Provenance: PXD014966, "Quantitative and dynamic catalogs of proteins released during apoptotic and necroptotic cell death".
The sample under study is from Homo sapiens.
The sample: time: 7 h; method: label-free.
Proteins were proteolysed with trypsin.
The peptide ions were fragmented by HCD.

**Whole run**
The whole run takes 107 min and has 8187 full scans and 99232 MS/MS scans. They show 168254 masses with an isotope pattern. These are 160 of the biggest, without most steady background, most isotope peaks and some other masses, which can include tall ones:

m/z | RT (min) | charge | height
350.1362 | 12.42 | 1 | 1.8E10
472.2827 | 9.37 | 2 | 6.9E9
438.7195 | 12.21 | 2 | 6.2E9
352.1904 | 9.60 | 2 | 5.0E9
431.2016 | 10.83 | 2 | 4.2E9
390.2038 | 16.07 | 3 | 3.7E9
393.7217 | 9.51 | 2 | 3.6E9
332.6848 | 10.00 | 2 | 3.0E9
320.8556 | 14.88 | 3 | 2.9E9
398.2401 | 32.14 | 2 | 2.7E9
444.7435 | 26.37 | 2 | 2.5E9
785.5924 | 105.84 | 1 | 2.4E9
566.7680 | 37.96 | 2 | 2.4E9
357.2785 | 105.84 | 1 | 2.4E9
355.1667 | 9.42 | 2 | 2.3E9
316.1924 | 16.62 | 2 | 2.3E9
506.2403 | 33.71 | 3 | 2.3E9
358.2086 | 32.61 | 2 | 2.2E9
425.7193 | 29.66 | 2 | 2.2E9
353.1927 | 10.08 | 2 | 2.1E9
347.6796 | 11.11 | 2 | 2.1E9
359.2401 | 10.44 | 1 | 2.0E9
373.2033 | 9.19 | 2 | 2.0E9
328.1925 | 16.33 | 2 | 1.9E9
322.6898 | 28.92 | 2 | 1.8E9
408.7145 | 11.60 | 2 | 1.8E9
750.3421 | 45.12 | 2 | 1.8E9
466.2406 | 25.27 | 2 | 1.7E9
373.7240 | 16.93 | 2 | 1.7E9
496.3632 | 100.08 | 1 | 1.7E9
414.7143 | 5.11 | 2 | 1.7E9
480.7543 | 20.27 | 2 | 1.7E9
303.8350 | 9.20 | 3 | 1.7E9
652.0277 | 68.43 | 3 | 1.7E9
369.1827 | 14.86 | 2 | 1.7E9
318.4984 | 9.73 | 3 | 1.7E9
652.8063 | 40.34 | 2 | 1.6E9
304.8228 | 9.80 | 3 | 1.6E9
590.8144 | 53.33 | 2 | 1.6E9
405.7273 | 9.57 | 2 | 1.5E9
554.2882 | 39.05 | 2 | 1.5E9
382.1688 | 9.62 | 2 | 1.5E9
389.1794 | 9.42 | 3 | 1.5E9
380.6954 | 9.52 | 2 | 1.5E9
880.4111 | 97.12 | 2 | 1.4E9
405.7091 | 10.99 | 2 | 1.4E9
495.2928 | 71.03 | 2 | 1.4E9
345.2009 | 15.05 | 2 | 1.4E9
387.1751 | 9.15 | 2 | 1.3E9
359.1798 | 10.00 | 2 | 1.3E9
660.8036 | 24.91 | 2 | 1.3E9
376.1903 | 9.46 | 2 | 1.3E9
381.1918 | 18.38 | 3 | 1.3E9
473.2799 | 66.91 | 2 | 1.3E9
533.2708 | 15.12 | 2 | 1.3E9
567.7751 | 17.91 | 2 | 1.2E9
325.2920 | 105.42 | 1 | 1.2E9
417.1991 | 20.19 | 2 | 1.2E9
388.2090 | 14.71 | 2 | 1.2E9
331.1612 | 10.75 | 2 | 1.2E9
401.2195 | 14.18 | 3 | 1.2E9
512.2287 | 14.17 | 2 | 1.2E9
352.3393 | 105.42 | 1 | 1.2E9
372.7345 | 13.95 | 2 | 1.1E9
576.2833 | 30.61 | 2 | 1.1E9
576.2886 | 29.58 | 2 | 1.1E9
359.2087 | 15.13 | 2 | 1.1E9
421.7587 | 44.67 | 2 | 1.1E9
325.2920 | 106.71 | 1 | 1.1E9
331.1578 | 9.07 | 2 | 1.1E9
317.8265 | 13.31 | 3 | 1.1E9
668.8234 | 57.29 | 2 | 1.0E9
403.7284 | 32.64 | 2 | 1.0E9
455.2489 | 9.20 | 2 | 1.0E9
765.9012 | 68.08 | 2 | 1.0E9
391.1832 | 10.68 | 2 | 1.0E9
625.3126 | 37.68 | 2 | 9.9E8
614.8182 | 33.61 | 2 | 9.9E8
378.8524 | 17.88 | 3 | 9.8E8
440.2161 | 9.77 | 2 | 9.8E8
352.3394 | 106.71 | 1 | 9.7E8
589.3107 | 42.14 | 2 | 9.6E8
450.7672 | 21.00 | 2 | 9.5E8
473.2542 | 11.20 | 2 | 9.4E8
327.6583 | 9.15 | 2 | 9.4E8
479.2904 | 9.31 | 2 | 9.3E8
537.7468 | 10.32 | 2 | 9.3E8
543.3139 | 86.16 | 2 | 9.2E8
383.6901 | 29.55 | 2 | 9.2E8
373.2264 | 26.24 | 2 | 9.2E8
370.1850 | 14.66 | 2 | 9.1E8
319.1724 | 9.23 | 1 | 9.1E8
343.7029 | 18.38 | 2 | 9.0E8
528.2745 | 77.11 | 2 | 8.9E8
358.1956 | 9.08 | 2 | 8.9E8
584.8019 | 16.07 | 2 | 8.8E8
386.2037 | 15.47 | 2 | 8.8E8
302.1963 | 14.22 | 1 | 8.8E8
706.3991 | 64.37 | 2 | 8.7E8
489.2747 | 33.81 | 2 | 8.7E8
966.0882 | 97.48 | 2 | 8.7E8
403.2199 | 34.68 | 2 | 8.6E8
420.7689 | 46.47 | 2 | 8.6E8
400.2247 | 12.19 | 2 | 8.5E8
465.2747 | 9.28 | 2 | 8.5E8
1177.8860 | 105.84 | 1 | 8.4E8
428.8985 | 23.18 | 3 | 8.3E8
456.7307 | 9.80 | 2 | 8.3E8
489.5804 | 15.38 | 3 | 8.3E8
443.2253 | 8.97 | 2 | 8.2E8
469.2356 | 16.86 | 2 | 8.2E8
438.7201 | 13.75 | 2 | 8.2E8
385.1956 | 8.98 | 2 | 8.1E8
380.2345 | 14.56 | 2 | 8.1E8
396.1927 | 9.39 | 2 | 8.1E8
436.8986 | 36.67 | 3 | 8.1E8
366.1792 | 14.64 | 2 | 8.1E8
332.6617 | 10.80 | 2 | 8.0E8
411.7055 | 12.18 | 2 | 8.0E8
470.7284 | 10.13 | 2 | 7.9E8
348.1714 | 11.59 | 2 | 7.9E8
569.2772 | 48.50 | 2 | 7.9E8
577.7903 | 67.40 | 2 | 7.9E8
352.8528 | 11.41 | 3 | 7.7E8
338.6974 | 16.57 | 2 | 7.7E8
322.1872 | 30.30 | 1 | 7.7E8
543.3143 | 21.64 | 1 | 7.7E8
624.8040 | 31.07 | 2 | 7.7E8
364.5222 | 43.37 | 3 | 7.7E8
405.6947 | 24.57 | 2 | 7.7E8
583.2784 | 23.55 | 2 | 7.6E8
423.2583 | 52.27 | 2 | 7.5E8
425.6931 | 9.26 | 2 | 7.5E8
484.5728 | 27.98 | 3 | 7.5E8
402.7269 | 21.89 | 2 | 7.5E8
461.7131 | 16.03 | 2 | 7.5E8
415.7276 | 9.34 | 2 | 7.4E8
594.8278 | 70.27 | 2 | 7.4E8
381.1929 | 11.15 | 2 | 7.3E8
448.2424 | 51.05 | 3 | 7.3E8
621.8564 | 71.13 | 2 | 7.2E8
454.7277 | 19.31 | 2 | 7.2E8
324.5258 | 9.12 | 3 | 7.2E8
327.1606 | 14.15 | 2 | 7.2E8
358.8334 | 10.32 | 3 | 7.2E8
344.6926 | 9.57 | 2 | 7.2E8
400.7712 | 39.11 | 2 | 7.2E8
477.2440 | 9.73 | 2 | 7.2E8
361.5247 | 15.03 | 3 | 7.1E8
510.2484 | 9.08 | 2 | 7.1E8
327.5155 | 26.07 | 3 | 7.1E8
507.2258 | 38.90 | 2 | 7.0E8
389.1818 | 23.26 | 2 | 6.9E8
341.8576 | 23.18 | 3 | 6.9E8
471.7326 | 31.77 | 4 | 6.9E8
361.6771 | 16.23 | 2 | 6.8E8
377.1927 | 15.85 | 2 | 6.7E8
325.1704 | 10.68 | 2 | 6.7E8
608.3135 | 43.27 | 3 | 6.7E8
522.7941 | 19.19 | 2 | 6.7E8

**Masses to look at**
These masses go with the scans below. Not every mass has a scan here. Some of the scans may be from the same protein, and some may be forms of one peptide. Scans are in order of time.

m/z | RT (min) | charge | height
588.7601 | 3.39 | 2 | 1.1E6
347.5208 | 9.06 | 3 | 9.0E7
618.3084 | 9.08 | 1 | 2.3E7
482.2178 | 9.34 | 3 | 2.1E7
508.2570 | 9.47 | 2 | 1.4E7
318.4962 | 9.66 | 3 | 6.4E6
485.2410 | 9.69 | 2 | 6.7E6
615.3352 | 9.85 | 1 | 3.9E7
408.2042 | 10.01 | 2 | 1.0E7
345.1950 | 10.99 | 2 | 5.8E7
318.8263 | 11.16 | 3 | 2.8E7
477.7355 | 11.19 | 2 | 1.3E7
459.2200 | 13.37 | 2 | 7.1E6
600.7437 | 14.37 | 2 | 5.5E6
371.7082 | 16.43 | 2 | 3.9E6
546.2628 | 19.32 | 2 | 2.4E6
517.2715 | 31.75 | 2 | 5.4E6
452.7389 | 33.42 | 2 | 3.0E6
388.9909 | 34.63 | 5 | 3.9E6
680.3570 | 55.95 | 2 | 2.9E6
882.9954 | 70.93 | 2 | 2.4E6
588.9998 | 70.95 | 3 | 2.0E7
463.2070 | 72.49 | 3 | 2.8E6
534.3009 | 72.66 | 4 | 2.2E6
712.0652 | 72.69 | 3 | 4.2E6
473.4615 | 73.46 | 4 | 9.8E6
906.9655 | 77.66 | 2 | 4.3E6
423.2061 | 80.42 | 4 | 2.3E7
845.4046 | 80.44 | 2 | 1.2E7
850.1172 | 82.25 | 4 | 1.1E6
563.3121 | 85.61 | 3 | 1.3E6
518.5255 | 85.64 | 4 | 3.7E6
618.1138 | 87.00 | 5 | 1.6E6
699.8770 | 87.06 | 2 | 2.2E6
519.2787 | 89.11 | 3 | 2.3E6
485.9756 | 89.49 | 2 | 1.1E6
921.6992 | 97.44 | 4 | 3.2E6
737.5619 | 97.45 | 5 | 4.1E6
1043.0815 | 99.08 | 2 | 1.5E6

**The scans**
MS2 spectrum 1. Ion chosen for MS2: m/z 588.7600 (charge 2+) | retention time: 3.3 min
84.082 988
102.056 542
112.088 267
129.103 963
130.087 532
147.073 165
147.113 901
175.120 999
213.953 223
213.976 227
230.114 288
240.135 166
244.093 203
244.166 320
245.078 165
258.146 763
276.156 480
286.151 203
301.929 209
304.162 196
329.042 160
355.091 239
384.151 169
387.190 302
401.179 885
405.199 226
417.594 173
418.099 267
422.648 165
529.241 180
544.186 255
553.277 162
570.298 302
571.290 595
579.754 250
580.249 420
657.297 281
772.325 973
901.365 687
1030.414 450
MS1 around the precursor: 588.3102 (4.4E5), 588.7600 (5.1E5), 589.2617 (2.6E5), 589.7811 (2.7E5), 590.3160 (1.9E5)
Sequences that fit:
#1 REDQQDEEK (very high, 99%)
From: Zinc finger CCCH domain-containing protein 13 (ZC3H13, Q5T200)
Peak identities:
- K-NH3 immonium, 84.082
- E immonium, 102.056
- R-NH3 immonium, 112.088
- y1-H2O, 129.103
- y1-NH3, 130.087
- y1, 147.113
- internal DQ, 244.093
- internal ED, 245.078
- y2-H2O, 258.146
- y2, 276.156
- b2, 286.151
- b3-NH3, 384.151
- y3-H2O, 387.190
- b3, 401.179
- y3, 405.199
- b4, 529.241
- p-H2O²⁺, 579.754
- p-NH3²⁺, 580.249
- b5, 657.297
- b6, 772.325
- b7, 901.365
- b8, 1030.414

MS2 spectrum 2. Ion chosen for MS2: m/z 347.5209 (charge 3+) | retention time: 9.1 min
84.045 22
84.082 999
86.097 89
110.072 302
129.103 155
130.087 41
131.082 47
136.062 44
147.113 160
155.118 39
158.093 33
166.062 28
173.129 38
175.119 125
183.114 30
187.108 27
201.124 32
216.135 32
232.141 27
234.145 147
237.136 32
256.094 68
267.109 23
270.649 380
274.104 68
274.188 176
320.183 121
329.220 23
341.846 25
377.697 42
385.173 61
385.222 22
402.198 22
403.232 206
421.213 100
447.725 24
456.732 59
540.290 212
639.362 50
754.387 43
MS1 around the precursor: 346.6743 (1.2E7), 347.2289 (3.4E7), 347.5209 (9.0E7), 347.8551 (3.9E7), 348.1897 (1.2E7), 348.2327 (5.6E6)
Sequences that fit:
#1 KASDVHEVR (very high, 99%)
From: Pyruvate kinase PKM (PKM, P14618)
Peak identities:
- E-H2O immonium, 84.045
- K-NH3 immonium, 84.082
- H immonium, 110.072
- y1-NH3, 158.093
- y1, 175.119
- b2-NH3, 183.114
- internal VH, 237.136
- internal ASD-H2O, 256.094
- internal HE, 267.109
- y4²⁺, 270.649
- internal ASD, 274.104
- y2, 274.188
- y5²⁺, 320.183
- p-NH3³⁺, 341.846
- y6²⁺, 377.697
- b4-NH3, 385.173
- y3-H2O, 385.222
- b4, 402.198
- y3, 403.232
- y7²⁺, 421.213
- y8-H2O²⁺, 447.725
- y8²⁺, 456.732
- y4, 540.290
- y5, 639.362
- y6, 754.387

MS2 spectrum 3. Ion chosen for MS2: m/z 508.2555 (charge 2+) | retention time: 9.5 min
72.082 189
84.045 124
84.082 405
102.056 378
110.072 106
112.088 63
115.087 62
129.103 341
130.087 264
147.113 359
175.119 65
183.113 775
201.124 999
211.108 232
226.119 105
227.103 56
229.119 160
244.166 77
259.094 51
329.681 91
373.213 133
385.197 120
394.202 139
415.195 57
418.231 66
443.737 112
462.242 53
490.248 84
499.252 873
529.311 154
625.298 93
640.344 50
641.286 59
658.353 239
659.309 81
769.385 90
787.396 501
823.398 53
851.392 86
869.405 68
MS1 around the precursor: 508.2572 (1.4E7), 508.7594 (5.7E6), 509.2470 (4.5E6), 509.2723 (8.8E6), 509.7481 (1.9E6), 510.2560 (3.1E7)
Sequences that fit: no peptide assigned

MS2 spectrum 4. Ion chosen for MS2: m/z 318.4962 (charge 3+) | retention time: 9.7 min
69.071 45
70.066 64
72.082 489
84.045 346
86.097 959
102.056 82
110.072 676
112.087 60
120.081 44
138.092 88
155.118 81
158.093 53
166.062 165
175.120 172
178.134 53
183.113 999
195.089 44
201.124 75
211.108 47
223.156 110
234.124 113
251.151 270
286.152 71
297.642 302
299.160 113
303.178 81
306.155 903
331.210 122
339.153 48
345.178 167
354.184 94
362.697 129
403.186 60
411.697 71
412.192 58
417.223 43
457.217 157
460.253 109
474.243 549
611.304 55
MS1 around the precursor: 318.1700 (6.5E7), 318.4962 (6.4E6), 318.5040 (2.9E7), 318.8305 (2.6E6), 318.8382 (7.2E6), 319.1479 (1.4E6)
Sequences that fit:
#1 IENHEGVR (high, 90%)
From: Pyruvate kinase PKM (PKM, P14618)
Peak identities:
- V immonium, 72.082
- E-H2O immonium, 84.045
- L/I immonium, 86.097
- E immonium, 102.056
- H immonium, 110.072
- R-NH3 immonium, 112.087
- y1-NH3, 158.093
- y1, 175.120
- y5²⁺, 299.160
- y3, 331.210
- y7-H2O²⁺, 411.697
- y7-NH3²⁺, 412.192
- y4, 460.253

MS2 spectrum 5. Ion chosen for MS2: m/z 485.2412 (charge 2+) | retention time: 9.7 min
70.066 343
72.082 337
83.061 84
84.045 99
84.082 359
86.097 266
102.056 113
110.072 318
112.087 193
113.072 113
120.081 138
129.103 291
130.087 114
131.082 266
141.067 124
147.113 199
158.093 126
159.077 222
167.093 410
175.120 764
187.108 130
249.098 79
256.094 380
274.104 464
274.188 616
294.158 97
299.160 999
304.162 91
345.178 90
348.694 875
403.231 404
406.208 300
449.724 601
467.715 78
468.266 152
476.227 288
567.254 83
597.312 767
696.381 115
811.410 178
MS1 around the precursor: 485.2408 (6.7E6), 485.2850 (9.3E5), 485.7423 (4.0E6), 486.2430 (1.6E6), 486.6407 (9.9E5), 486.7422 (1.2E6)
Against scan 2, this peptide measures about 71.07 Da lighter. The peaks in common include that scan's y1, y2 and y3.
Sequences that fit:
#1 ASDVH[+57.0215]EVR (moderate, 75%)
From: Pyruvate kinase PKM (PKM, P14618), if the peptide is right
Peak identities:
- V immonium, 72.082
- E-H2O immonium, 84.045
- E immonium, 102.056
- H immonium, 110.072
- R-NH3 immonium, 112.087
- a2, 131.082
- b2-H2O, 141.067
- y1-NH3, 158.093
- b2, 159.077
- y1, 175.120
- b3-H2O, 256.094
- b3, 274.104
- y2, 274.188
- internal VH[+57.0215], 294.158
- y4²⁺, 299.160
- y5²⁺, 348.694
- y3, 403.231
- y6²⁺, 406.208
- y7²⁺, 449.724
- b5, 567.254
- y4, 597.312
- y5, 696.381
- y6, 811.410

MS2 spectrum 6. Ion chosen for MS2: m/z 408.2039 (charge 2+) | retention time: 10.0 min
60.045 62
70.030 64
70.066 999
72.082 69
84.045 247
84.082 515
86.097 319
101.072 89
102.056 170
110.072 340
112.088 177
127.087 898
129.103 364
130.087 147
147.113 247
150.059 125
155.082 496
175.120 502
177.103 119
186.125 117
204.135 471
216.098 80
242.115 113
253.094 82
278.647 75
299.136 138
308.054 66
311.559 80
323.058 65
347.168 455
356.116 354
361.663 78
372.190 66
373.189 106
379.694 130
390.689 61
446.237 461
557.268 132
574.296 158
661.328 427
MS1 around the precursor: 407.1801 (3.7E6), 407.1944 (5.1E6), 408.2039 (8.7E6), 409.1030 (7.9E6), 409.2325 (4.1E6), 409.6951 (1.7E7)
Sequences that fit:
#1 GPSQVGDR (very high, 99%)
From: Acyl-coenzyme A thioesterase 11 (ACOT11, Q8WXI4)
Peak identities:
- S immonium, 60.045
- P immonium, 70.066
- V immonium, 72.082
- Q-NH3 immonium, 84.045
- Q immonium, 101.072
- R-NH3 immonium, 112.088
- a2, 127.087
- b2, 155.082
- y1, 175.120
- internal SQ, 216.098
- b3, 242.115
- y5-H2O²⁺, 278.647
- y3, 347.168
- internal SQVG, 372.190
- y7²⁺, 379.694
- y4, 446.237
- y5-NH3, 557.268
- y5, 574.296
- y6, 661.328

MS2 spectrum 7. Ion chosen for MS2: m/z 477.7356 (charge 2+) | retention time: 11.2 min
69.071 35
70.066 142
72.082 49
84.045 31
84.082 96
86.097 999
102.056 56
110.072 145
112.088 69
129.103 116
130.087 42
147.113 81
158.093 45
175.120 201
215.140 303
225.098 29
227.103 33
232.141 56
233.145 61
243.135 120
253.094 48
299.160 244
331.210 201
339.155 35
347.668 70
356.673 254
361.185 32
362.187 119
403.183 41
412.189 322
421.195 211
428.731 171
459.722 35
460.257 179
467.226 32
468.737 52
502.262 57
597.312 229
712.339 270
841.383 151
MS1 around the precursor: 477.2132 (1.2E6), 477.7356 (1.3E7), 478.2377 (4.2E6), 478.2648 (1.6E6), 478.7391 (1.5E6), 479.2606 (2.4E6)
Relative to scan 4, the neutral mass is about 0.99 Da heavier. The peaks in common include scan 4's y1, y3, y4 and y5²⁺.
Sequences that fit:
#1 IEN[+0.9840]HEGVR (very high, 99%)
From: Pyruvate kinase PKM (PKM, P14618)
Peak identities:
- V immonium, 72.082
- E-H2O immonium, 84.045
- L/I immonium, 86.097
- E immonium, 102.056
- H immonium, 110.072
- R-NH3 immonium, 112.088
- y1-NH3, 158.093
- y1, 175.120
- a2, 215.140
- internal N[+0.9840]H-CO, 225.098
- b2, 243.135
- internal N[+0.9840]H, 253.094
- y5²⁺, 299.160
- y3, 331.210
- y6-H2O²⁺, 347.668
- y6²⁺, 356.673
- y7-H2O²⁺, 412.189
- y7²⁺, 421.195
- y4, 460.257
- p-H2O²⁺, 468.737
- y5, 597.312
- y6, 712.339
- y7, 841.383

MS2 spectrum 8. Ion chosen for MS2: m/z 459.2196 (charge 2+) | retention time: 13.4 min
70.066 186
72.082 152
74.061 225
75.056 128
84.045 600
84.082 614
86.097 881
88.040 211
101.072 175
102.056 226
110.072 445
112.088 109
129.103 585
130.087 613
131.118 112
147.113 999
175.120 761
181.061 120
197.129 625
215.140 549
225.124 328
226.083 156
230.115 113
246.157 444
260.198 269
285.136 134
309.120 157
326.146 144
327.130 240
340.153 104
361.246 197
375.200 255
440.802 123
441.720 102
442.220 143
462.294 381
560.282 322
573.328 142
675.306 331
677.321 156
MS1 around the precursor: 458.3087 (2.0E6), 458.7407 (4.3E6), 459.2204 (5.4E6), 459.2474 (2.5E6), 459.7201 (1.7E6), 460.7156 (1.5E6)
Sequences that fit:
#1 ELDGQEAR (very high, 99%)
From: E3 ubiquitin-protein ligase MYCBP2 (MYCBP2, O75592)
Peak identities:
- E-H2O immonium, 84.045
- L/I immonium, 86.097
- D immonium, 88.040
- Q immonium, 101.072
- a1, 102.056
- R-NH3 immonium, 112.088
- y1, 175.120
- a2, 215.140
- b2-H2O, 225.124
- y2, 246.157
- b3-H2O, 340.153
- y3, 375.200
- y5, 560.282
- y6, 675.306

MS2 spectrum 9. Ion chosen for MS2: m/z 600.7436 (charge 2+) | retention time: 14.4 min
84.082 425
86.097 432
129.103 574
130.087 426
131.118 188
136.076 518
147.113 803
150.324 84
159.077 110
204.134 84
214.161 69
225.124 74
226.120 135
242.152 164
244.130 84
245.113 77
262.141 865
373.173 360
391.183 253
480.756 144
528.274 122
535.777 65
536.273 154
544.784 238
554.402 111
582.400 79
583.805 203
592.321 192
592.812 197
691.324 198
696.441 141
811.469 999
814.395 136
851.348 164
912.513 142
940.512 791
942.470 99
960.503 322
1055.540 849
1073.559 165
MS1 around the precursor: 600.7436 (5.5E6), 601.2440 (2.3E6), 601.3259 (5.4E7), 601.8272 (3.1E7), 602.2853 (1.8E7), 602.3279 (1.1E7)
Sequences that fit:
#1 DAYC[+57.0215]C[+57.0215]AQQGK (high, 90%)
From: DNA polymerase epsilon subunit 4 (POLE4, Q9NR33)
Peak identities:
- K-NH3 immonium, 84.082
- y1-H2O, 129.103
- y1-NH3, 130.087
- Y immonium, 136.076
- y1, 147.113
- a2, 159.077
- y2, 204.134
- y6, 691.324
- y7, 851.348

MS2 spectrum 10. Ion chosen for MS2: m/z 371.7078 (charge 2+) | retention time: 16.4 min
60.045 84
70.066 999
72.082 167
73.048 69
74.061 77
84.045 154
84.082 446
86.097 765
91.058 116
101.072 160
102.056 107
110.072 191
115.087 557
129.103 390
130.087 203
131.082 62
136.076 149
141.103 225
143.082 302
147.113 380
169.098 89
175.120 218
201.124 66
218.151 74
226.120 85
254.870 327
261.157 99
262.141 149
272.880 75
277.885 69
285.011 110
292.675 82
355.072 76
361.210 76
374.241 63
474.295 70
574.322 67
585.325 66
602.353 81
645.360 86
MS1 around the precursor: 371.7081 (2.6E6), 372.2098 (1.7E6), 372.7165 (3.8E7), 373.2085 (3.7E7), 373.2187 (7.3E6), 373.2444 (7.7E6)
Sequences that fit:
#1 PAGADLAK (very high, 99%)
From: Elongin-A (ELOA, Q14241)
Peak identities:
- P immonium, 70.066
- K-NH3 immonium, 84.082
- L/I immonium, 86.097
- y1-H2O, 129.103
- y1-NH3, 130.087
- a2, 141.103
- y1, 147.113
- b2, 169.098
- y2-NH3, 201.124
- y2, 218.151
- b3, 226.120
- y6, 574.322
- y7, 645.360

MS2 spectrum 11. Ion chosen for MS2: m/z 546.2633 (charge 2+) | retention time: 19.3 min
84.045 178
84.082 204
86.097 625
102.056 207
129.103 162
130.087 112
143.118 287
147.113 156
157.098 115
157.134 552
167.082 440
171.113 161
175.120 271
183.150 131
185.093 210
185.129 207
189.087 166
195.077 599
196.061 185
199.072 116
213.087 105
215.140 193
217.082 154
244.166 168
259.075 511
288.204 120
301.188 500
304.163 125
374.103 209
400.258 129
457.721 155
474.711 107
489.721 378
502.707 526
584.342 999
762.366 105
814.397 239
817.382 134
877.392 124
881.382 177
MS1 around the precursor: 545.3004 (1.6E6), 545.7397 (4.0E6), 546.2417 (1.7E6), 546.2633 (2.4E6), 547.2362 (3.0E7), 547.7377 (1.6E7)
Sequences that fit:
#1 LPSAADM[+15.9949]QSR (high, 90%)
From: E3 ubiquitin-protein ligase MYCBP2 (MYCBP2, O75592)
Peak identities:
- Q-NH3 immonium, 84.045
- L/I immonium, 86.097
- y1, 175.120
- a2, 183.150
- y9-CH4SO²⁺, 457.721
- y9²⁺, 489.721
- y8-CH4SO, 817.382
- y8, 881.382

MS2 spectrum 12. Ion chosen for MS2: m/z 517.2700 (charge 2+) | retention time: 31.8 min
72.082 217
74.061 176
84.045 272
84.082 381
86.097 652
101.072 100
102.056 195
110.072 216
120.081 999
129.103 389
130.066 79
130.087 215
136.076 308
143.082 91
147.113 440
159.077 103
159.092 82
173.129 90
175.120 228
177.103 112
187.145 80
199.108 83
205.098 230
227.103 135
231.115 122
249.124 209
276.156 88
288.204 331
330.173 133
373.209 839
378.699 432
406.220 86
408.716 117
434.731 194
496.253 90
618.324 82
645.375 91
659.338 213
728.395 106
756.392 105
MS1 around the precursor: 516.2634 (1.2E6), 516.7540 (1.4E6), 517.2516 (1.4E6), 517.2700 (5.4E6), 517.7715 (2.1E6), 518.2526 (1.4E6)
Sequences that fit:
#1 FGTGGAAVPEK (very high, 99%)
From: Elongin-A (ELOA, Q14241)
Peak identities:
- V immonium, 72.082
- T immonium, 74.061
- E-H2O immonium, 84.045
- K-NH3 immonium, 84.082
- E immonium, 102.056
- F immonium, 120.081
- y1-H2O, 129.103
- y1-NH3, 130.087
- y1, 147.113
- a2, 177.103
- b2, 205.098
- y2, 276.156
- y3, 373.209
- y9-H2O²⁺, 406.220
- y10-H2O²⁺, 434.731
- y8, 728.395

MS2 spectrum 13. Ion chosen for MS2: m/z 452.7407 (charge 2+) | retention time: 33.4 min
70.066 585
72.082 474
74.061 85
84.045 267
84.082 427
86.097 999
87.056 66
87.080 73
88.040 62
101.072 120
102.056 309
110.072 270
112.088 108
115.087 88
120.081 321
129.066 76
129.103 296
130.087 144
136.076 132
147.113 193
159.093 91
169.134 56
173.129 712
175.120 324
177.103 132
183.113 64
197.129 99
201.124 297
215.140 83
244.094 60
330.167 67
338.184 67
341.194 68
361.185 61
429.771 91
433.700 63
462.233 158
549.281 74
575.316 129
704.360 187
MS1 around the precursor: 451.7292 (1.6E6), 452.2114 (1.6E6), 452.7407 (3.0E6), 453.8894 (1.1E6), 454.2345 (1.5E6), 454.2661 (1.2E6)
Sequences that fit:
#1 SLEITGER (very high, 99%)
From: Zinc finger CCCH domain-containing protein 13 (ZC3H13, Q5T200)
Peak identities:
- T immonium, 74.061
- E-H2O immonium, 84.045
- L/I immonium, 86.097
- E immonium, 102.056
- R-NH3 immonium, 112.088
- a2, 173.129
- y1, 175.120
- b2-H2O, 183.113
- b2, 201.124
- b3, 330.167
- y3, 361.185
- y4, 462.233
- y5, 575.316
- y6, 704.360

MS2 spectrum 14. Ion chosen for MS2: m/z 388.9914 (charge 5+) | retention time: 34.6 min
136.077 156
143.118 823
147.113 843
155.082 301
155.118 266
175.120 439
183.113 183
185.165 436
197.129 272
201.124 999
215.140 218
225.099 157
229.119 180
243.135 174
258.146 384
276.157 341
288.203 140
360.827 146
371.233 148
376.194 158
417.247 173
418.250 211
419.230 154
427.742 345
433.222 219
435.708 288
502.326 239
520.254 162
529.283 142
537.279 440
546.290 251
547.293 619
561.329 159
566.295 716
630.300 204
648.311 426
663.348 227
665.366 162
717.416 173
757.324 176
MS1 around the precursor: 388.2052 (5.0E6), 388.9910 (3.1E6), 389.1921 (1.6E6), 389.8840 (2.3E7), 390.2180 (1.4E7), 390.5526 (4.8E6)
Sequences that fit: unassigned

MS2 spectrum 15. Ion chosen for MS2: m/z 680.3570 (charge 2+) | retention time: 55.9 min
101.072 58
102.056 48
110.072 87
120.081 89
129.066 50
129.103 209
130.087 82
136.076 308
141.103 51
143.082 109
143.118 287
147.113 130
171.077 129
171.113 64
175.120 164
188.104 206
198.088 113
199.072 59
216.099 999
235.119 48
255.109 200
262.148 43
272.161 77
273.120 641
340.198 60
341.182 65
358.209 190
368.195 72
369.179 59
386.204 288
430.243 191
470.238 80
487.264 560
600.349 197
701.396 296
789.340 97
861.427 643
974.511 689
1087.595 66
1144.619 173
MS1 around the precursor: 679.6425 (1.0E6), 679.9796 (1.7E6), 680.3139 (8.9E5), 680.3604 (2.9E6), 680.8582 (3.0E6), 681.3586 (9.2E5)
Sequences that fit:
#1 NTGIIC[+57.0215]TIGPASR (very high, 99%)
From: Pyruvate kinase PKM (PKM, P14618)
Peak identities:
- internal GI-CO, 143.118
- internal GI, 171.113
- y1, 175.120
- a2, 188.104
- b2-H2O, 198.088
- b2-NH3, 199.072
- b2, 216.099
- b3-H2O, 255.109
- y2, 262.148
- internal TGI, 272.161
- b3, 273.120
- a4, 358.209
- b4-H2O, 368.195
- b4-NH3, 369.179
- b4, 386.204
- y4, 430.243
- y5-NH3, 470.238
- y5, 487.264
- y6, 600.349
- y7, 701.396
- y8, 861.427
- y9, 974.511
- y10, 1087.595
- y11, 1144.619

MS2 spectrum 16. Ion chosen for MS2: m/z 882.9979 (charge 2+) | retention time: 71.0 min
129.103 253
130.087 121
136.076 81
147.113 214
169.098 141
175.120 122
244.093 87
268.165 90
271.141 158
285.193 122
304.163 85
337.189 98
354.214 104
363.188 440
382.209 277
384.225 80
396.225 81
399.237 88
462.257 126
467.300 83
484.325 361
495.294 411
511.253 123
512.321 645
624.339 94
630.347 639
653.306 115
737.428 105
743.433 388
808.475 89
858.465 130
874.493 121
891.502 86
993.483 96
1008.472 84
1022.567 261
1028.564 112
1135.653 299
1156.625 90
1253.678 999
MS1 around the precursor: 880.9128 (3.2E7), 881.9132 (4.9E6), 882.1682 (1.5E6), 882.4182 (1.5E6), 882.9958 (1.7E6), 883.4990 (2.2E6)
Sequences that fit:
#1 KGVNLPGAAVDLPAVSEK (very high, 99%)
From: Pyruvate kinase PKM (PKM, P14618)
Peak identities:
- y1-H2O, 129.103
- y1-NH3, 130.087
- y1, 147.113
- b2-NH3, 169.098
- b3-NH3, 268.165
- internal GVN, 271.141
- b3, 285.193
- y3, 363.188
- b4-NH3, 382.209
- internal GVNL, 384.225
- b9-NH3²⁺, 396.225
- b4, 399.237
- y4, 462.257
- a5, 484.325
- b5-NH3, 495.294
- internal PGAAVD, 511.253
- b5, 512.321
- y6, 630.347
- b8, 737.428
- y7, 743.433
- b9, 808.475
- y8, 858.465
- p-NH3²⁺, 874.493
- b11, 1022.567
- y10, 1028.564
- b12, 1135.653
- y12, 1156.625
- y13, 1253.678

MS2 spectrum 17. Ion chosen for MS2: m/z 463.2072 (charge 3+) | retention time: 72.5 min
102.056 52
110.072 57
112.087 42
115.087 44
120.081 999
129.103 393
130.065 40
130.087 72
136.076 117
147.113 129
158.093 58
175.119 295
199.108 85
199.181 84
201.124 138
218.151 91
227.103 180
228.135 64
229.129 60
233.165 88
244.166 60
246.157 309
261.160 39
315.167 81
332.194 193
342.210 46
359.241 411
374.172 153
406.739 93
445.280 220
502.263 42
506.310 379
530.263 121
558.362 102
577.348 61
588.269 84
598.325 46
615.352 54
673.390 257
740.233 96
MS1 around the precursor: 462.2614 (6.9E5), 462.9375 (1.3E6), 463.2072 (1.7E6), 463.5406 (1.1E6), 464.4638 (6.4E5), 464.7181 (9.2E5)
Sequences that fit:
#1 ISEIEDAAFLAR and an iron(III) ion in place of three protons (+52.911 Da), position not fixed by the fragments (high, 90%)
From: Erlin-1 (ERLIN1, O75477) (or a close relative)
Peak identities:
- E immonium, 102.056
- R-NH3 immonium, 112.087
- F immonium, 120.081
- y1-NH3, 158.093
- y1, 175.119
- b2, 201.124
- y2-NH3, 229.129
- internal FL-CO, 233.165
- y2, 246.157
- internal FL, 261.160
- y3, 359.241
- y4, 506.310
- y5, 577.348
- b6, 740.233

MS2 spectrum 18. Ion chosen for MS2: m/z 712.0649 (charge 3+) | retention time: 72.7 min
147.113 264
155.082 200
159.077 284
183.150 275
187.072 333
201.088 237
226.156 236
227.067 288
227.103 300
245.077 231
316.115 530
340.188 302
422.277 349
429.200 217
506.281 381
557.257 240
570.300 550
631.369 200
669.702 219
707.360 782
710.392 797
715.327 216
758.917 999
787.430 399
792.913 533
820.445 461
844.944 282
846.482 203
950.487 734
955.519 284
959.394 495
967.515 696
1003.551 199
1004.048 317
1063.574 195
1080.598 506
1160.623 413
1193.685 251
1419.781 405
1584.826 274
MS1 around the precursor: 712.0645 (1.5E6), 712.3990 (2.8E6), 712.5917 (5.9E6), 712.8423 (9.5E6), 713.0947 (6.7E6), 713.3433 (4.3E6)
Sequences that fit:
#1 KPPVKPPTEPIGFDLEIEK (very high, 99%)
From: Targeting protein for Xklp2 (TPX2, Q9ULW0)
Peak identities:
- y1, 147.113
- b2, 226.156
- internal EPI, 340.188
- b4, 422.277
- y5, 631.369
- y14²⁺, 792.913
- y8, 950.487
- y18²⁺, 1003.551
- y18²⁺ iso1, 1004.048
- y9, 1063.574
- y10, 1160.623
- y14, 1584.826
Apparently also in the isolation window: IGEEQSAEDAEDGPPELLFIHGGHTAK (4+), giving b4 429.200, b5 557.257, y6 570.300, y7 707.360, b7 715.327, y8 820.445, b9 959.394, y9 967.515, y10 1080.598, y11 1193.685, y13 1419.781

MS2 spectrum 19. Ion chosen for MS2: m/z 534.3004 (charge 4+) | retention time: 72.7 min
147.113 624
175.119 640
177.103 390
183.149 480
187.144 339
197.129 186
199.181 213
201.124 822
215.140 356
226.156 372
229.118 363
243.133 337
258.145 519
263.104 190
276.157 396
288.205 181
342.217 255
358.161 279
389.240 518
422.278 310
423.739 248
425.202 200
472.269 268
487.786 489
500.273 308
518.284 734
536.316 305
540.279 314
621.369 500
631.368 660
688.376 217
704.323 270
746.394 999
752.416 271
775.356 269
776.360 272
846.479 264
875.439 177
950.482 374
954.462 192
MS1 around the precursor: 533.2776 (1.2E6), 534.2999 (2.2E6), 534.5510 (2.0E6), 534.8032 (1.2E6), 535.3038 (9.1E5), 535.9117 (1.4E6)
The same neutral mass as scan 18, in a different charge state and at about the same time. The peaks in common include that scan's b2, b4, y1, y5 and y8.
Sequences that fit:
#1 KPPVKPPTEPIGFDLEIEK (very high, 99%)
From: Targeting protein for Xklp2 (TPX2, Q9ULW0)
Peak identities:
- y1, 147.113
- internal PV, 197.129
- internal DL-CO, 201.124
- internal LE-CO, 215.140
- b2, 226.156
- internal DL, 229.118
- internal LE, 243.133
- y2-H2O, 258.145
- internal FD, 263.104
- y2, 276.157
- internal DLE, 358.161
- y3, 389.240
- b4, 422.278
- internal PPTE, 425.202
- b9²⁺, 487.786
- y4-H2O, 500.273
- y4, 518.284
- b10²⁺, 536.316
- b12²⁺, 621.369
- y5, 631.368
- y6, 746.394
- b14²⁺, 752.416
- y8, 950.482

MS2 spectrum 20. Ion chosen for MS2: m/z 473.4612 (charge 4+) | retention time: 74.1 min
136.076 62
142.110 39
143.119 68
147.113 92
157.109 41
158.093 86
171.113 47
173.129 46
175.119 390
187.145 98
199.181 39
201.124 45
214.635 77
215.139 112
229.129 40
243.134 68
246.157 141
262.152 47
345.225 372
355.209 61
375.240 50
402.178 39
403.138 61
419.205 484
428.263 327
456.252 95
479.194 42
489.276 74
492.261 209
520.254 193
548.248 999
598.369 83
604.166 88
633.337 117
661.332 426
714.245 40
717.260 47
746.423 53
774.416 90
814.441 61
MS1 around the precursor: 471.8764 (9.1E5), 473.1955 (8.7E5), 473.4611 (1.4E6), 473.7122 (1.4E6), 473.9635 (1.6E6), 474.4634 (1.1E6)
Sequences that fit:
#1 RFDEILEASDGIM[+15.9949]VAR with an iron(III) ion in place of three protons (+52.911 Da) (unlocalised) (high, 90%)
From: Pyruvate kinase PKM (PKM, P14618)
Peak identities:
- internal GI-CO, 143.119
- y1-H2O, 157.109
- y1-NH3, 158.093
- internal GI, 171.113
- y1, 175.119
- internal EI-CO, 215.139
- y2-NH3, 229.129
- internal EI, 243.134
- y2, 246.157
- y3, 345.225
- b3-NH3, 402.178
- b3, 419.205
- y4-CH4SO, 428.263
- y4, 492.261
- a4, 520.254
- b4, 548.248
- y6-CH4SO, 598.369
- a5, 633.337
- b5, 661.332
- a6, 746.423
- b6, 774.416

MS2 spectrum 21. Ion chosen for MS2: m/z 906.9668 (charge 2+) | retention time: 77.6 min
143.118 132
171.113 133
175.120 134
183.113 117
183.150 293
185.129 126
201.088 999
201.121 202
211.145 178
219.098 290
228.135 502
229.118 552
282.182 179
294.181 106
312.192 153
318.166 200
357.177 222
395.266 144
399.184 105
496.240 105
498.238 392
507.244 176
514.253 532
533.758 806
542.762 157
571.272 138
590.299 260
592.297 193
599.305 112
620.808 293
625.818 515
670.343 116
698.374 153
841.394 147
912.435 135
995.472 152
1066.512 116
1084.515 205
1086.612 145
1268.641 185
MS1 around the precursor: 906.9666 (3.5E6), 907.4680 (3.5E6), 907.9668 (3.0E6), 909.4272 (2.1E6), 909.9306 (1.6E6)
Sequences that fit:
#1 LAPITSDPTEATAVGAVEA (high, 90%)
From: Pyruvate kinase PKM (PKM, P14618)
Peak identities:
- b2, 185.129
- y2-H2O, 201.088
- y2, 219.098
- internal AVG, 228.135
- b3, 282.182
- internal PIT-H2O, 294.181
- internal PIT, 312.192
- y3, 318.166
- internal GAVE, 357.177
- b4, 395.266
- internal PITSD, 514.253
- internal PTEATA, 571.272
- b7, 698.374
- b13, 1268.641

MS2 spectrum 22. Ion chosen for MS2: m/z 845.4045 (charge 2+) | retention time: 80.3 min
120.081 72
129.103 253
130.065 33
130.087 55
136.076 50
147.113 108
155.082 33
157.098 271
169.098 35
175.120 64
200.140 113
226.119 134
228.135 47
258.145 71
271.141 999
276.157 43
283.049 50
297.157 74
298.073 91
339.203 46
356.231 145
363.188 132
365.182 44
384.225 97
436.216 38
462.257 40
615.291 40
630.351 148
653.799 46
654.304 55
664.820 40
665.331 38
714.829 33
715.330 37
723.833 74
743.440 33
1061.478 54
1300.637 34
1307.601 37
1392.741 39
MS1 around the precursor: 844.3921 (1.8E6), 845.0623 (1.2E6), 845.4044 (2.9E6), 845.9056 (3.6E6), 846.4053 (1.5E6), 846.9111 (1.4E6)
Compared with scan 16, this peptide measures about 75.19 Da lighter. The peaks in common include that scan's y1, y3, y4 and y6.
Sequences that fit:
#1 GVNLPGAAVDLPAVSEK with an iron(III) ion in place of three protons (+52.911 Da); the site is not settled (high, 90%)
From: Pyruvate kinase PKM (PKM, P14618)
Peak identities:
- a2, 129.103
- y1-NH3, 130.087
- y1, 147.113
- internal PG, 155.082
- b2, 157.098
- internal PA, 169.098
- internal NL-CO, 200.140
- internal PGA, 226.119
- internal NL, 228.135
- y2-H2O, 258.145
- b3, 271.141
- y2, 276.157
- internal PGAA, 297.157
- internal LPGA, 339.203
- a4, 356.231
- y3, 363.188
- b4, 384.225
- y4, 462.257
- y6, 630.351
- y13²⁺, 653.799
- y13²⁺ iso1, 654.304

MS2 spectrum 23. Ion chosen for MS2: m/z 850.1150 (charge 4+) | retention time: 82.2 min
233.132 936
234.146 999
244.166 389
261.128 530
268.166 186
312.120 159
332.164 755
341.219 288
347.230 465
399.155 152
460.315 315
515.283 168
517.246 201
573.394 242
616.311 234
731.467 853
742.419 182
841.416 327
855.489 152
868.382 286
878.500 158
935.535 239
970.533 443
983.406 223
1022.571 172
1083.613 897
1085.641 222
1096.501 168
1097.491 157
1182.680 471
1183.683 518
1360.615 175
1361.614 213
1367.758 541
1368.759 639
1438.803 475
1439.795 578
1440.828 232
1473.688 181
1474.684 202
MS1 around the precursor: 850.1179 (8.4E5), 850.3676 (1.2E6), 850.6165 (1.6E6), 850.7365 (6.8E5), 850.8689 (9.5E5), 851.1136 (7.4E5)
Sequences that fit: no peptide assigned
Seems to contain ions of: M[+15.9949]IAGQVLDINLAAEPK (2+), giving y2 244.166, b2 261.128, b3 332.164, y5 515.283, b5 517.246, b6 616.311, y8 855.489, y11 1182.680, y13 1367.758

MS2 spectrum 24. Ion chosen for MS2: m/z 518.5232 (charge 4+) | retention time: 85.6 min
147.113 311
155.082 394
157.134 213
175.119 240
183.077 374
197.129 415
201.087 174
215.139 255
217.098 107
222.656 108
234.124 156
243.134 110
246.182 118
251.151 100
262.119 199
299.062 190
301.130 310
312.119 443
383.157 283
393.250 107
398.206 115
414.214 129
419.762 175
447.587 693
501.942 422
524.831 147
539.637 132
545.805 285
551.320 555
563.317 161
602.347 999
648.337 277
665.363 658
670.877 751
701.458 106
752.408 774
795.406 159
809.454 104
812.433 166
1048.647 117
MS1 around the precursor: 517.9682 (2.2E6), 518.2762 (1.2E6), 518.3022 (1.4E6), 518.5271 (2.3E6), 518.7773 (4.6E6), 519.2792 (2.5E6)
Sequences that fit: not identified

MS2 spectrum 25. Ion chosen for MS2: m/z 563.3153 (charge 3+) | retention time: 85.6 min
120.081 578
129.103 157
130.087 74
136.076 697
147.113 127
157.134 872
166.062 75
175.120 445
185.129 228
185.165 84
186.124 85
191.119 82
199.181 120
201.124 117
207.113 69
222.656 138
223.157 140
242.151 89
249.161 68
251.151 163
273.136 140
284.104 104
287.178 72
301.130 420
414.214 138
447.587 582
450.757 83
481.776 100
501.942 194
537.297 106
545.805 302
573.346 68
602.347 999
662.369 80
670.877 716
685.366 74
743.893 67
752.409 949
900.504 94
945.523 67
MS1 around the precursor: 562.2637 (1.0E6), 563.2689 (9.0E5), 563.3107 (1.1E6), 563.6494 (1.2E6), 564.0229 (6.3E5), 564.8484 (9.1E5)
Sequences that fit:
#1 AIYHLQLFEELRR (very high, 99%)
From: Pyruvate kinase PKM (PKM, P14618)
Peak identities:
- F immonium, 120.081
- Y immonium, 136.076
- a2, 157.134
- y1, 175.120
- b2, 185.129
- y3²⁺, 222.656
- internal HL-CO, 223.157
- internal LQ, 242.151
- internal HL, 251.151
- internal YH-CO, 273.136
- y4²⁺, 287.178
- internal YH, 301.130
- internal IYH, 414.214
- y10³⁺, 447.587
- y7²⁺, 481.776
- y11³⁺, 501.942
- y8-NH3²⁺, 537.297
- y8²⁺, 545.805
- y4, 573.346
- y9²⁺, 602.347
- y10-NH3²⁺, 662.369
- y10²⁺, 670.877
- y5-NH3, 685.366
- y11-NH3²⁺, 743.893
- y11²⁺, 752.409
- y7-NH3, 945.523

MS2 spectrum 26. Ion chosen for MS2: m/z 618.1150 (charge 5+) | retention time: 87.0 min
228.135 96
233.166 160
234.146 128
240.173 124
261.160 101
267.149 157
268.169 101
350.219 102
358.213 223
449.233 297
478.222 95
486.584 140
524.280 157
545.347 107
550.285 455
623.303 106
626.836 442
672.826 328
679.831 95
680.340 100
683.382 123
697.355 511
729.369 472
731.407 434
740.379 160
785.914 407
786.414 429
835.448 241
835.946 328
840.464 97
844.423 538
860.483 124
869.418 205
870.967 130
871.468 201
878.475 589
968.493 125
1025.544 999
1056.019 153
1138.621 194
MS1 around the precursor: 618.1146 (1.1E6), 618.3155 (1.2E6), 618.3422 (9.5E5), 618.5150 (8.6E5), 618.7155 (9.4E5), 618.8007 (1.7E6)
Sequences that fit:
#1 IVHFSVGHDGSHALLVAEDGSIFFTGSASK with an M+1 precursor (high, 90%)
From: E3 ubiquitin-protein ligase MYCBP2 (MYCBP2, O75592)
Peak identities:
- internal IF-CO, 233.166
- y2, 234.146
- internal IF, 261.160
- b3, 350.219
- y5, 449.233
- b14³⁺, 486.584
- b15³⁺, 524.280
- y6, 550.285
- b13²⁺, 672.826
- y7, 697.355
- b14²⁺, 729.369
- b15²⁺, 785.914
- b15²⁺ iso1, 786.414
- b16²⁺, 835.448
- b16²⁺ iso1, 835.946
- y8, 844.423
- b17²⁺, 870.967
- b17²⁺ iso1, 871.468
- b21-H2O²⁺, 1056.019

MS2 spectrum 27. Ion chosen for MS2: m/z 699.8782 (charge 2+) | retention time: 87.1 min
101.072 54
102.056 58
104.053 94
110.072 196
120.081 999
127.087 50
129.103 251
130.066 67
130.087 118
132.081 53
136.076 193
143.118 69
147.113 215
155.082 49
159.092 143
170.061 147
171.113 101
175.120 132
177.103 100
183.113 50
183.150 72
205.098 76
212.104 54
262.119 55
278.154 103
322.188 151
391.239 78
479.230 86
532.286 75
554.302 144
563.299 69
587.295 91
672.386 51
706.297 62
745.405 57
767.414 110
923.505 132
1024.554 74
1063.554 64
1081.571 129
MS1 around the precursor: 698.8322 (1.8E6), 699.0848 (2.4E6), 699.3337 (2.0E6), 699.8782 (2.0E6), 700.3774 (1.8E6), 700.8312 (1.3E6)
Sequences that fit:
#1 LGFGTGVNVYLMK (very high, 99%)
From: Lymphokine-activated killer T-cell-originated protein kinase (PBK, Q96KB5)
Peak identities:
- M immonium, 104.053
- F immonium, 120.081
- y1-H2O, 129.103
- y1-NH3, 130.087
- Y immonium, 136.076
- a2, 143.118
- y1, 147.113
- b2, 171.113
- internal GF-CO, 177.103
- internal GF, 205.098
- internal GFG, 262.119
- y2, 278.154
- y3, 391.239
- y10-H2O²⁺, 532.286
- y4, 554.302
- y6, 767.414
- y8, 923.505
- y9, 1024.554
- y10, 1081.571

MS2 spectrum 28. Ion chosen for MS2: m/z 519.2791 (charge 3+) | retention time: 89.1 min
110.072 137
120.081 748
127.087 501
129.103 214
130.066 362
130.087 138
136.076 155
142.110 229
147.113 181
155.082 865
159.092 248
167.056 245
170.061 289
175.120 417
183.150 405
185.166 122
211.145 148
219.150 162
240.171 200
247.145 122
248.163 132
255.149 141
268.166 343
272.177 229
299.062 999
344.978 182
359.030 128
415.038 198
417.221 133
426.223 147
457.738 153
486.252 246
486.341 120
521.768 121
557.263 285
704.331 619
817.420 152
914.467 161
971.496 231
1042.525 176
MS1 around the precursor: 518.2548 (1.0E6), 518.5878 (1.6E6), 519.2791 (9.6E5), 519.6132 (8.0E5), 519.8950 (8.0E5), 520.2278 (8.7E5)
Sequences that fit:
#1 GPLVFAGPIFMNHR (very high, 99%)
From: E3 ubiquitin-protein ligase MYCBP2 (MYCBP2, O75592)
Peak identities:
- H immonium, 110.072
- F immonium, 120.081
- a2, 127.087
- b2, 155.082
- y1, 175.120
- internal PL-CO, 183.150
- internal PL, 211.145
- internal VF-CO, 219.150
- a3, 240.171
- internal VF, 247.145
- b3, 268.166
- y3, 426.223
- y7²⁺, 457.738
- y8²⁺, 486.252
- y9²⁺, 521.768
- y4, 557.263
- y5, 704.331
- y6, 817.420
- y7, 914.467
- y8, 971.496
- y9, 1042.525

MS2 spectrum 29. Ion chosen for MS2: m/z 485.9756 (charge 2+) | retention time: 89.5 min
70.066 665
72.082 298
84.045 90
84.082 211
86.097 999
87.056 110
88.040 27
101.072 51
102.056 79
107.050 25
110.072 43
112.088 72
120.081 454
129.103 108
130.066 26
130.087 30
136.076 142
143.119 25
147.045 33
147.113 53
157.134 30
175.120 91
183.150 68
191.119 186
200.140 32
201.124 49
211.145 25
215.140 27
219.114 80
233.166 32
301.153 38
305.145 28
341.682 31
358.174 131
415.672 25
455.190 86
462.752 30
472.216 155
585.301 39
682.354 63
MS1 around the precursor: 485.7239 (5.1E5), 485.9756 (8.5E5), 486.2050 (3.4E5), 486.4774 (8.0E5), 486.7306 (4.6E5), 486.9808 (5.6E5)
Sequences that fit: unassigned

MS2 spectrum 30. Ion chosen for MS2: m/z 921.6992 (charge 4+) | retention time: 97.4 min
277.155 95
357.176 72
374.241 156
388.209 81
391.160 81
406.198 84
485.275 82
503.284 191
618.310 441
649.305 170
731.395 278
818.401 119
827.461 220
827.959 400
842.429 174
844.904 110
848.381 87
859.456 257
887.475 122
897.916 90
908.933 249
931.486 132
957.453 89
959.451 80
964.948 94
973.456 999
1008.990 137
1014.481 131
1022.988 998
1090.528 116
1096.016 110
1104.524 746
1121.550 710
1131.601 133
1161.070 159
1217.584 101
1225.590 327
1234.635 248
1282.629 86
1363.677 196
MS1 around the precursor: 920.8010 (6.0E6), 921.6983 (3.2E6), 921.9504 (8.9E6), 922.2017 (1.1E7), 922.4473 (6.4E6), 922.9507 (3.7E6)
Sequences that fit:
#1 IHHELNQFC[+57.0215]SAHTLQEVYIELFDQIDENLK (high, 90%)
From: Erlin-1 (ERLIN1, O75477)
Peak identities:
- internal YI, 277.155
- internal ELN, 357.176
- y3, 374.241
- b3, 388.209
- internal FDQ, 391.160
- internal YIE, 406.198
- y4-H2O, 485.275
- y4, 503.284
- y5, 618.310
- b16³⁺, 649.305
- y6, 731.395
- y7-NH3, 842.429
- b14²⁺, 844.904
- y7, 859.456
- b15²⁺, 908.933
- y8-NH3, 957.453
- b16-NH3²⁺, 964.948
- b16²⁺, 973.456
- b17-NH3²⁺, 1014.481
- b17²⁺, 1022.988
- b18-NH3²⁺, 1096.016
- b18²⁺, 1104.524
- y9, 1121.550
- b19²⁺, 1161.070
- b20²⁺, 1225.590
- y10, 1234.635
- y11, 1363.677

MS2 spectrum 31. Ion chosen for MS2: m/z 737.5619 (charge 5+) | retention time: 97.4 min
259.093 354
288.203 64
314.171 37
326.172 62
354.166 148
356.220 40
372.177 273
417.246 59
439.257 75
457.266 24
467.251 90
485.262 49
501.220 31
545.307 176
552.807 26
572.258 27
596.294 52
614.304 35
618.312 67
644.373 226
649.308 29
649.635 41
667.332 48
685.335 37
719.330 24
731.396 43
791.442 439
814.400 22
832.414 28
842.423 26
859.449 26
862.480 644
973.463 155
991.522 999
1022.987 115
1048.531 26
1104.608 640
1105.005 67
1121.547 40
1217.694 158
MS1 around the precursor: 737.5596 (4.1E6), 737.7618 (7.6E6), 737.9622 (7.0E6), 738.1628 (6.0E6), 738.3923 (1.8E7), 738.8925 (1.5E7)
The same neutral mass as scan 30, in a different charge state and at about the same time. The peaks in common include that scan's b16²⁺, b16³⁺, b17²⁺, y5, y6, y7 and y9.
Sequences that fit:
#1 IHHELNQFC[+57.0215]SAHTLQEVYIELFDQIDENLK (low, 60%)
From: Erlin-1 (ERLIN1, O75477), if the peptide is right
Peak identities:
- y5, 618.312
- b16³⁺, 649.308
- y6, 731.396
- y7-NH3, 842.423
- y7, 859.449
- b16²⁺, 973.463
- b17²⁺, 1022.987
- y9, 1121.547
Apparently also in the isolation window: EEIIEAFVQELR (2+), giving b2 259.093, y2 288.203, b3 372.177, y3 417.246, b4 485.262, y4 545.307, b5 614.304, y5 644.373, y6 791.442, b7 832.414, y7 862.480, y8 991.522, y9 1104.608, y10 1217.694

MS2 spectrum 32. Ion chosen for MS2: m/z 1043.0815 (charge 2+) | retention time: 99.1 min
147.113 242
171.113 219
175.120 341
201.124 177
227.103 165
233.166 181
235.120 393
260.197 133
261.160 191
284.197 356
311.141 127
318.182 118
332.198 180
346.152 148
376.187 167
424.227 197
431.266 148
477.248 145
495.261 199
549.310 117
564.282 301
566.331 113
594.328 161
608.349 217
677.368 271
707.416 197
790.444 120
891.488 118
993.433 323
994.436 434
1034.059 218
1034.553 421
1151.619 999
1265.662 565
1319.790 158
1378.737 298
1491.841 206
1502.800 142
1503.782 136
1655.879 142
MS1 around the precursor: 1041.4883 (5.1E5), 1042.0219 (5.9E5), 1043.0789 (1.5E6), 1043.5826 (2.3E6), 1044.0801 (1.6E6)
Sequences that fit:
#1 VALFYLLNPYTILSC[+57.0215]VAK (very high, 99%)
From: GPI-anchor transamidase component PIGU (PIGU, Q9H490)
Peak identities:
- y1, 147.113
- b2, 171.113
- y2-NH3, 201.124
- internal LF-CO, 233.166
- internal LF, 261.160
- b3, 284.197
- internal FY, 311.141
- internal ALF, 332.198
- internal LFY, 424.227
- b4, 431.266
- y4, 477.248
- internal ALFY, 495.261
- y5, 564.282
- a5, 566.331
- b5, 594.328
- y6, 677.368
- b6, 707.416
- y7, 790.444
- y8, 891.488
- p-H2O²⁺, 1034.059
- p-NH3²⁺, 1034.553
- y10, 1151.619
- y11, 1265.662
- y12, 1378.737
- y13, 1491.841

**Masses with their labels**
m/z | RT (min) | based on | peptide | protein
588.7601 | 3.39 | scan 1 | REDQQDEEK | ZC3H13
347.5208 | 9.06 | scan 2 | KASDVHEVR | PKM
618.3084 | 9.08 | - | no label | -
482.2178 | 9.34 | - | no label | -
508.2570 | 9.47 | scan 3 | no label | -
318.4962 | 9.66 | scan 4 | IENHEGVR | PKM
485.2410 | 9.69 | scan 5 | ASDVH[+57.0215]EVR (uncertain) | PKM, if the peptide is right
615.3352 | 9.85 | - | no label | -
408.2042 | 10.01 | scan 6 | GPSQVGDR | ACOT11
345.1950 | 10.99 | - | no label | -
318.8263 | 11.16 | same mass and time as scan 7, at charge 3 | IEN[+0.9840]HEGVR | PKM
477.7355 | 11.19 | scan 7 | IEN[+0.9840]HEGVR | PKM
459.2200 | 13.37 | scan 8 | ELDGQEAR | MYCBP2
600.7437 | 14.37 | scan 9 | DAYC[+57.0215]C[+57.0215]AQQGK | POLE4
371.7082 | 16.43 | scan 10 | PAGADLAK | ELOA
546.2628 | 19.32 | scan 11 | LPSAADM[+15.9949]QSR | MYCBP2
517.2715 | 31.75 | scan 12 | FGTGGAAVPEK | ELOA
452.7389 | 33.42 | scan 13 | SLEITGER | ZC3H13
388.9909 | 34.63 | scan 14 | no label | -
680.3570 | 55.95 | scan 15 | NTGIIC[+57.0215]TIGPASR | PKM
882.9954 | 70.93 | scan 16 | KGVNLPGAAVDLPAVSEK | PKM
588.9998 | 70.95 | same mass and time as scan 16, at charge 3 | KGVNLPGAAVDLPAVSEK | PKM
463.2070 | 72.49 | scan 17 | ISEIEDAAFLAR and an iron(III) ion in place of three protons (+52.911 Da), position not fixed by the fragments | ERLIN1 (or a close relative)
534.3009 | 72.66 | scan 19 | KPPVKPPTEPIGFDLEIEK | TPX2
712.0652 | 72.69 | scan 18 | KPPVKPPTEPIGFDLEIEK | TPX2
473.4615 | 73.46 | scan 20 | RFDEILEASDGIM[+15.9949]VAR plus an iron(III) ion in place of three protons (+52.911 Da), site not determined | PKM
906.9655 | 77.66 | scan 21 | LAPITSDPTEATAVGAVEA | PKM
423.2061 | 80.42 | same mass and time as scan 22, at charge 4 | GVNLPGAAVDLPAVSEK with an iron(III) ion in place of three protons (+52.911 Da) (unlocalised) | PKM
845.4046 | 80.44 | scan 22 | GVNLPGAAVDLPAVSEK, carrying an iron(III) ion in place of three protons (+52.911 Da) at an undetermined site | PKM
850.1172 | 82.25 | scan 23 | no label | -
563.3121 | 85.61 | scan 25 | AIYHLQLFEELRR | PKM
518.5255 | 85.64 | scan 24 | no label | -
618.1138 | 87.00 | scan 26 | IVHFSVGHDGSHALLVAEDGSIFFTGSASK with an M+1 precursor | MYCBP2
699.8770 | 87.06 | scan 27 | LGFGTGVNVYLMK | PBK
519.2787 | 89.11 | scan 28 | GPLVFAGPIFMNHR | MYCBP2
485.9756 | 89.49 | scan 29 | no label | -
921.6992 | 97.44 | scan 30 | IHHELNQFC[+57.0215]SAHTLQEVYIELFDQIDENLK | ERLIN1
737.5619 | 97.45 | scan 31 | IHHELNQFC[+57.0215]SAHTLQEVYIELFDQIDENLK (uncertain) | ERLIN1, if the peptide is right
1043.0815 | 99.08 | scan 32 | VALFYLLNPYTILSC[+57.0215]VAK | PIGU

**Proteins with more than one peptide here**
- Scans 1 and 13: 2 peptides of Zinc finger CCCH domain-containing protein 13 (ZC3H13, Q5T200). These scans cover residues 1240-1247 and 1480-1488 of its 1668 residues.
- Scans 2, 4, 7, 15, 16, 20, 21, 22 and 25: 8 peptides of Pyruvate kinase PKM (PKM, P14618). These scans cover residues 44-56, 207-224, 247-255, 271-294 and 388-419 of its 531 residues. Scan 5 may belong here too.
- Scans 8, 11, 26 and 28: 4 peptides of E3 ubiquitin-protein ligase MYCBP2 (MYCBP2, O75592). These scans cover residues 582-611, 817-824, 877-890 and 1159-1168 of its 4678 residues.
- Scans 10 and 12: 2 peptides of Elongin-A (ELOA, Q14241). These scans cover residues 465-472 and 683-693 of its 772 residues.
- Scans 17 and 30: 2 peptides of Erlin-1 (ERLIN1, O75477). These scans cover residues 122-151 and 244-255 of its 348 residues. 1 of the peptides could also come from a close relative. Scan 31 may belong here too.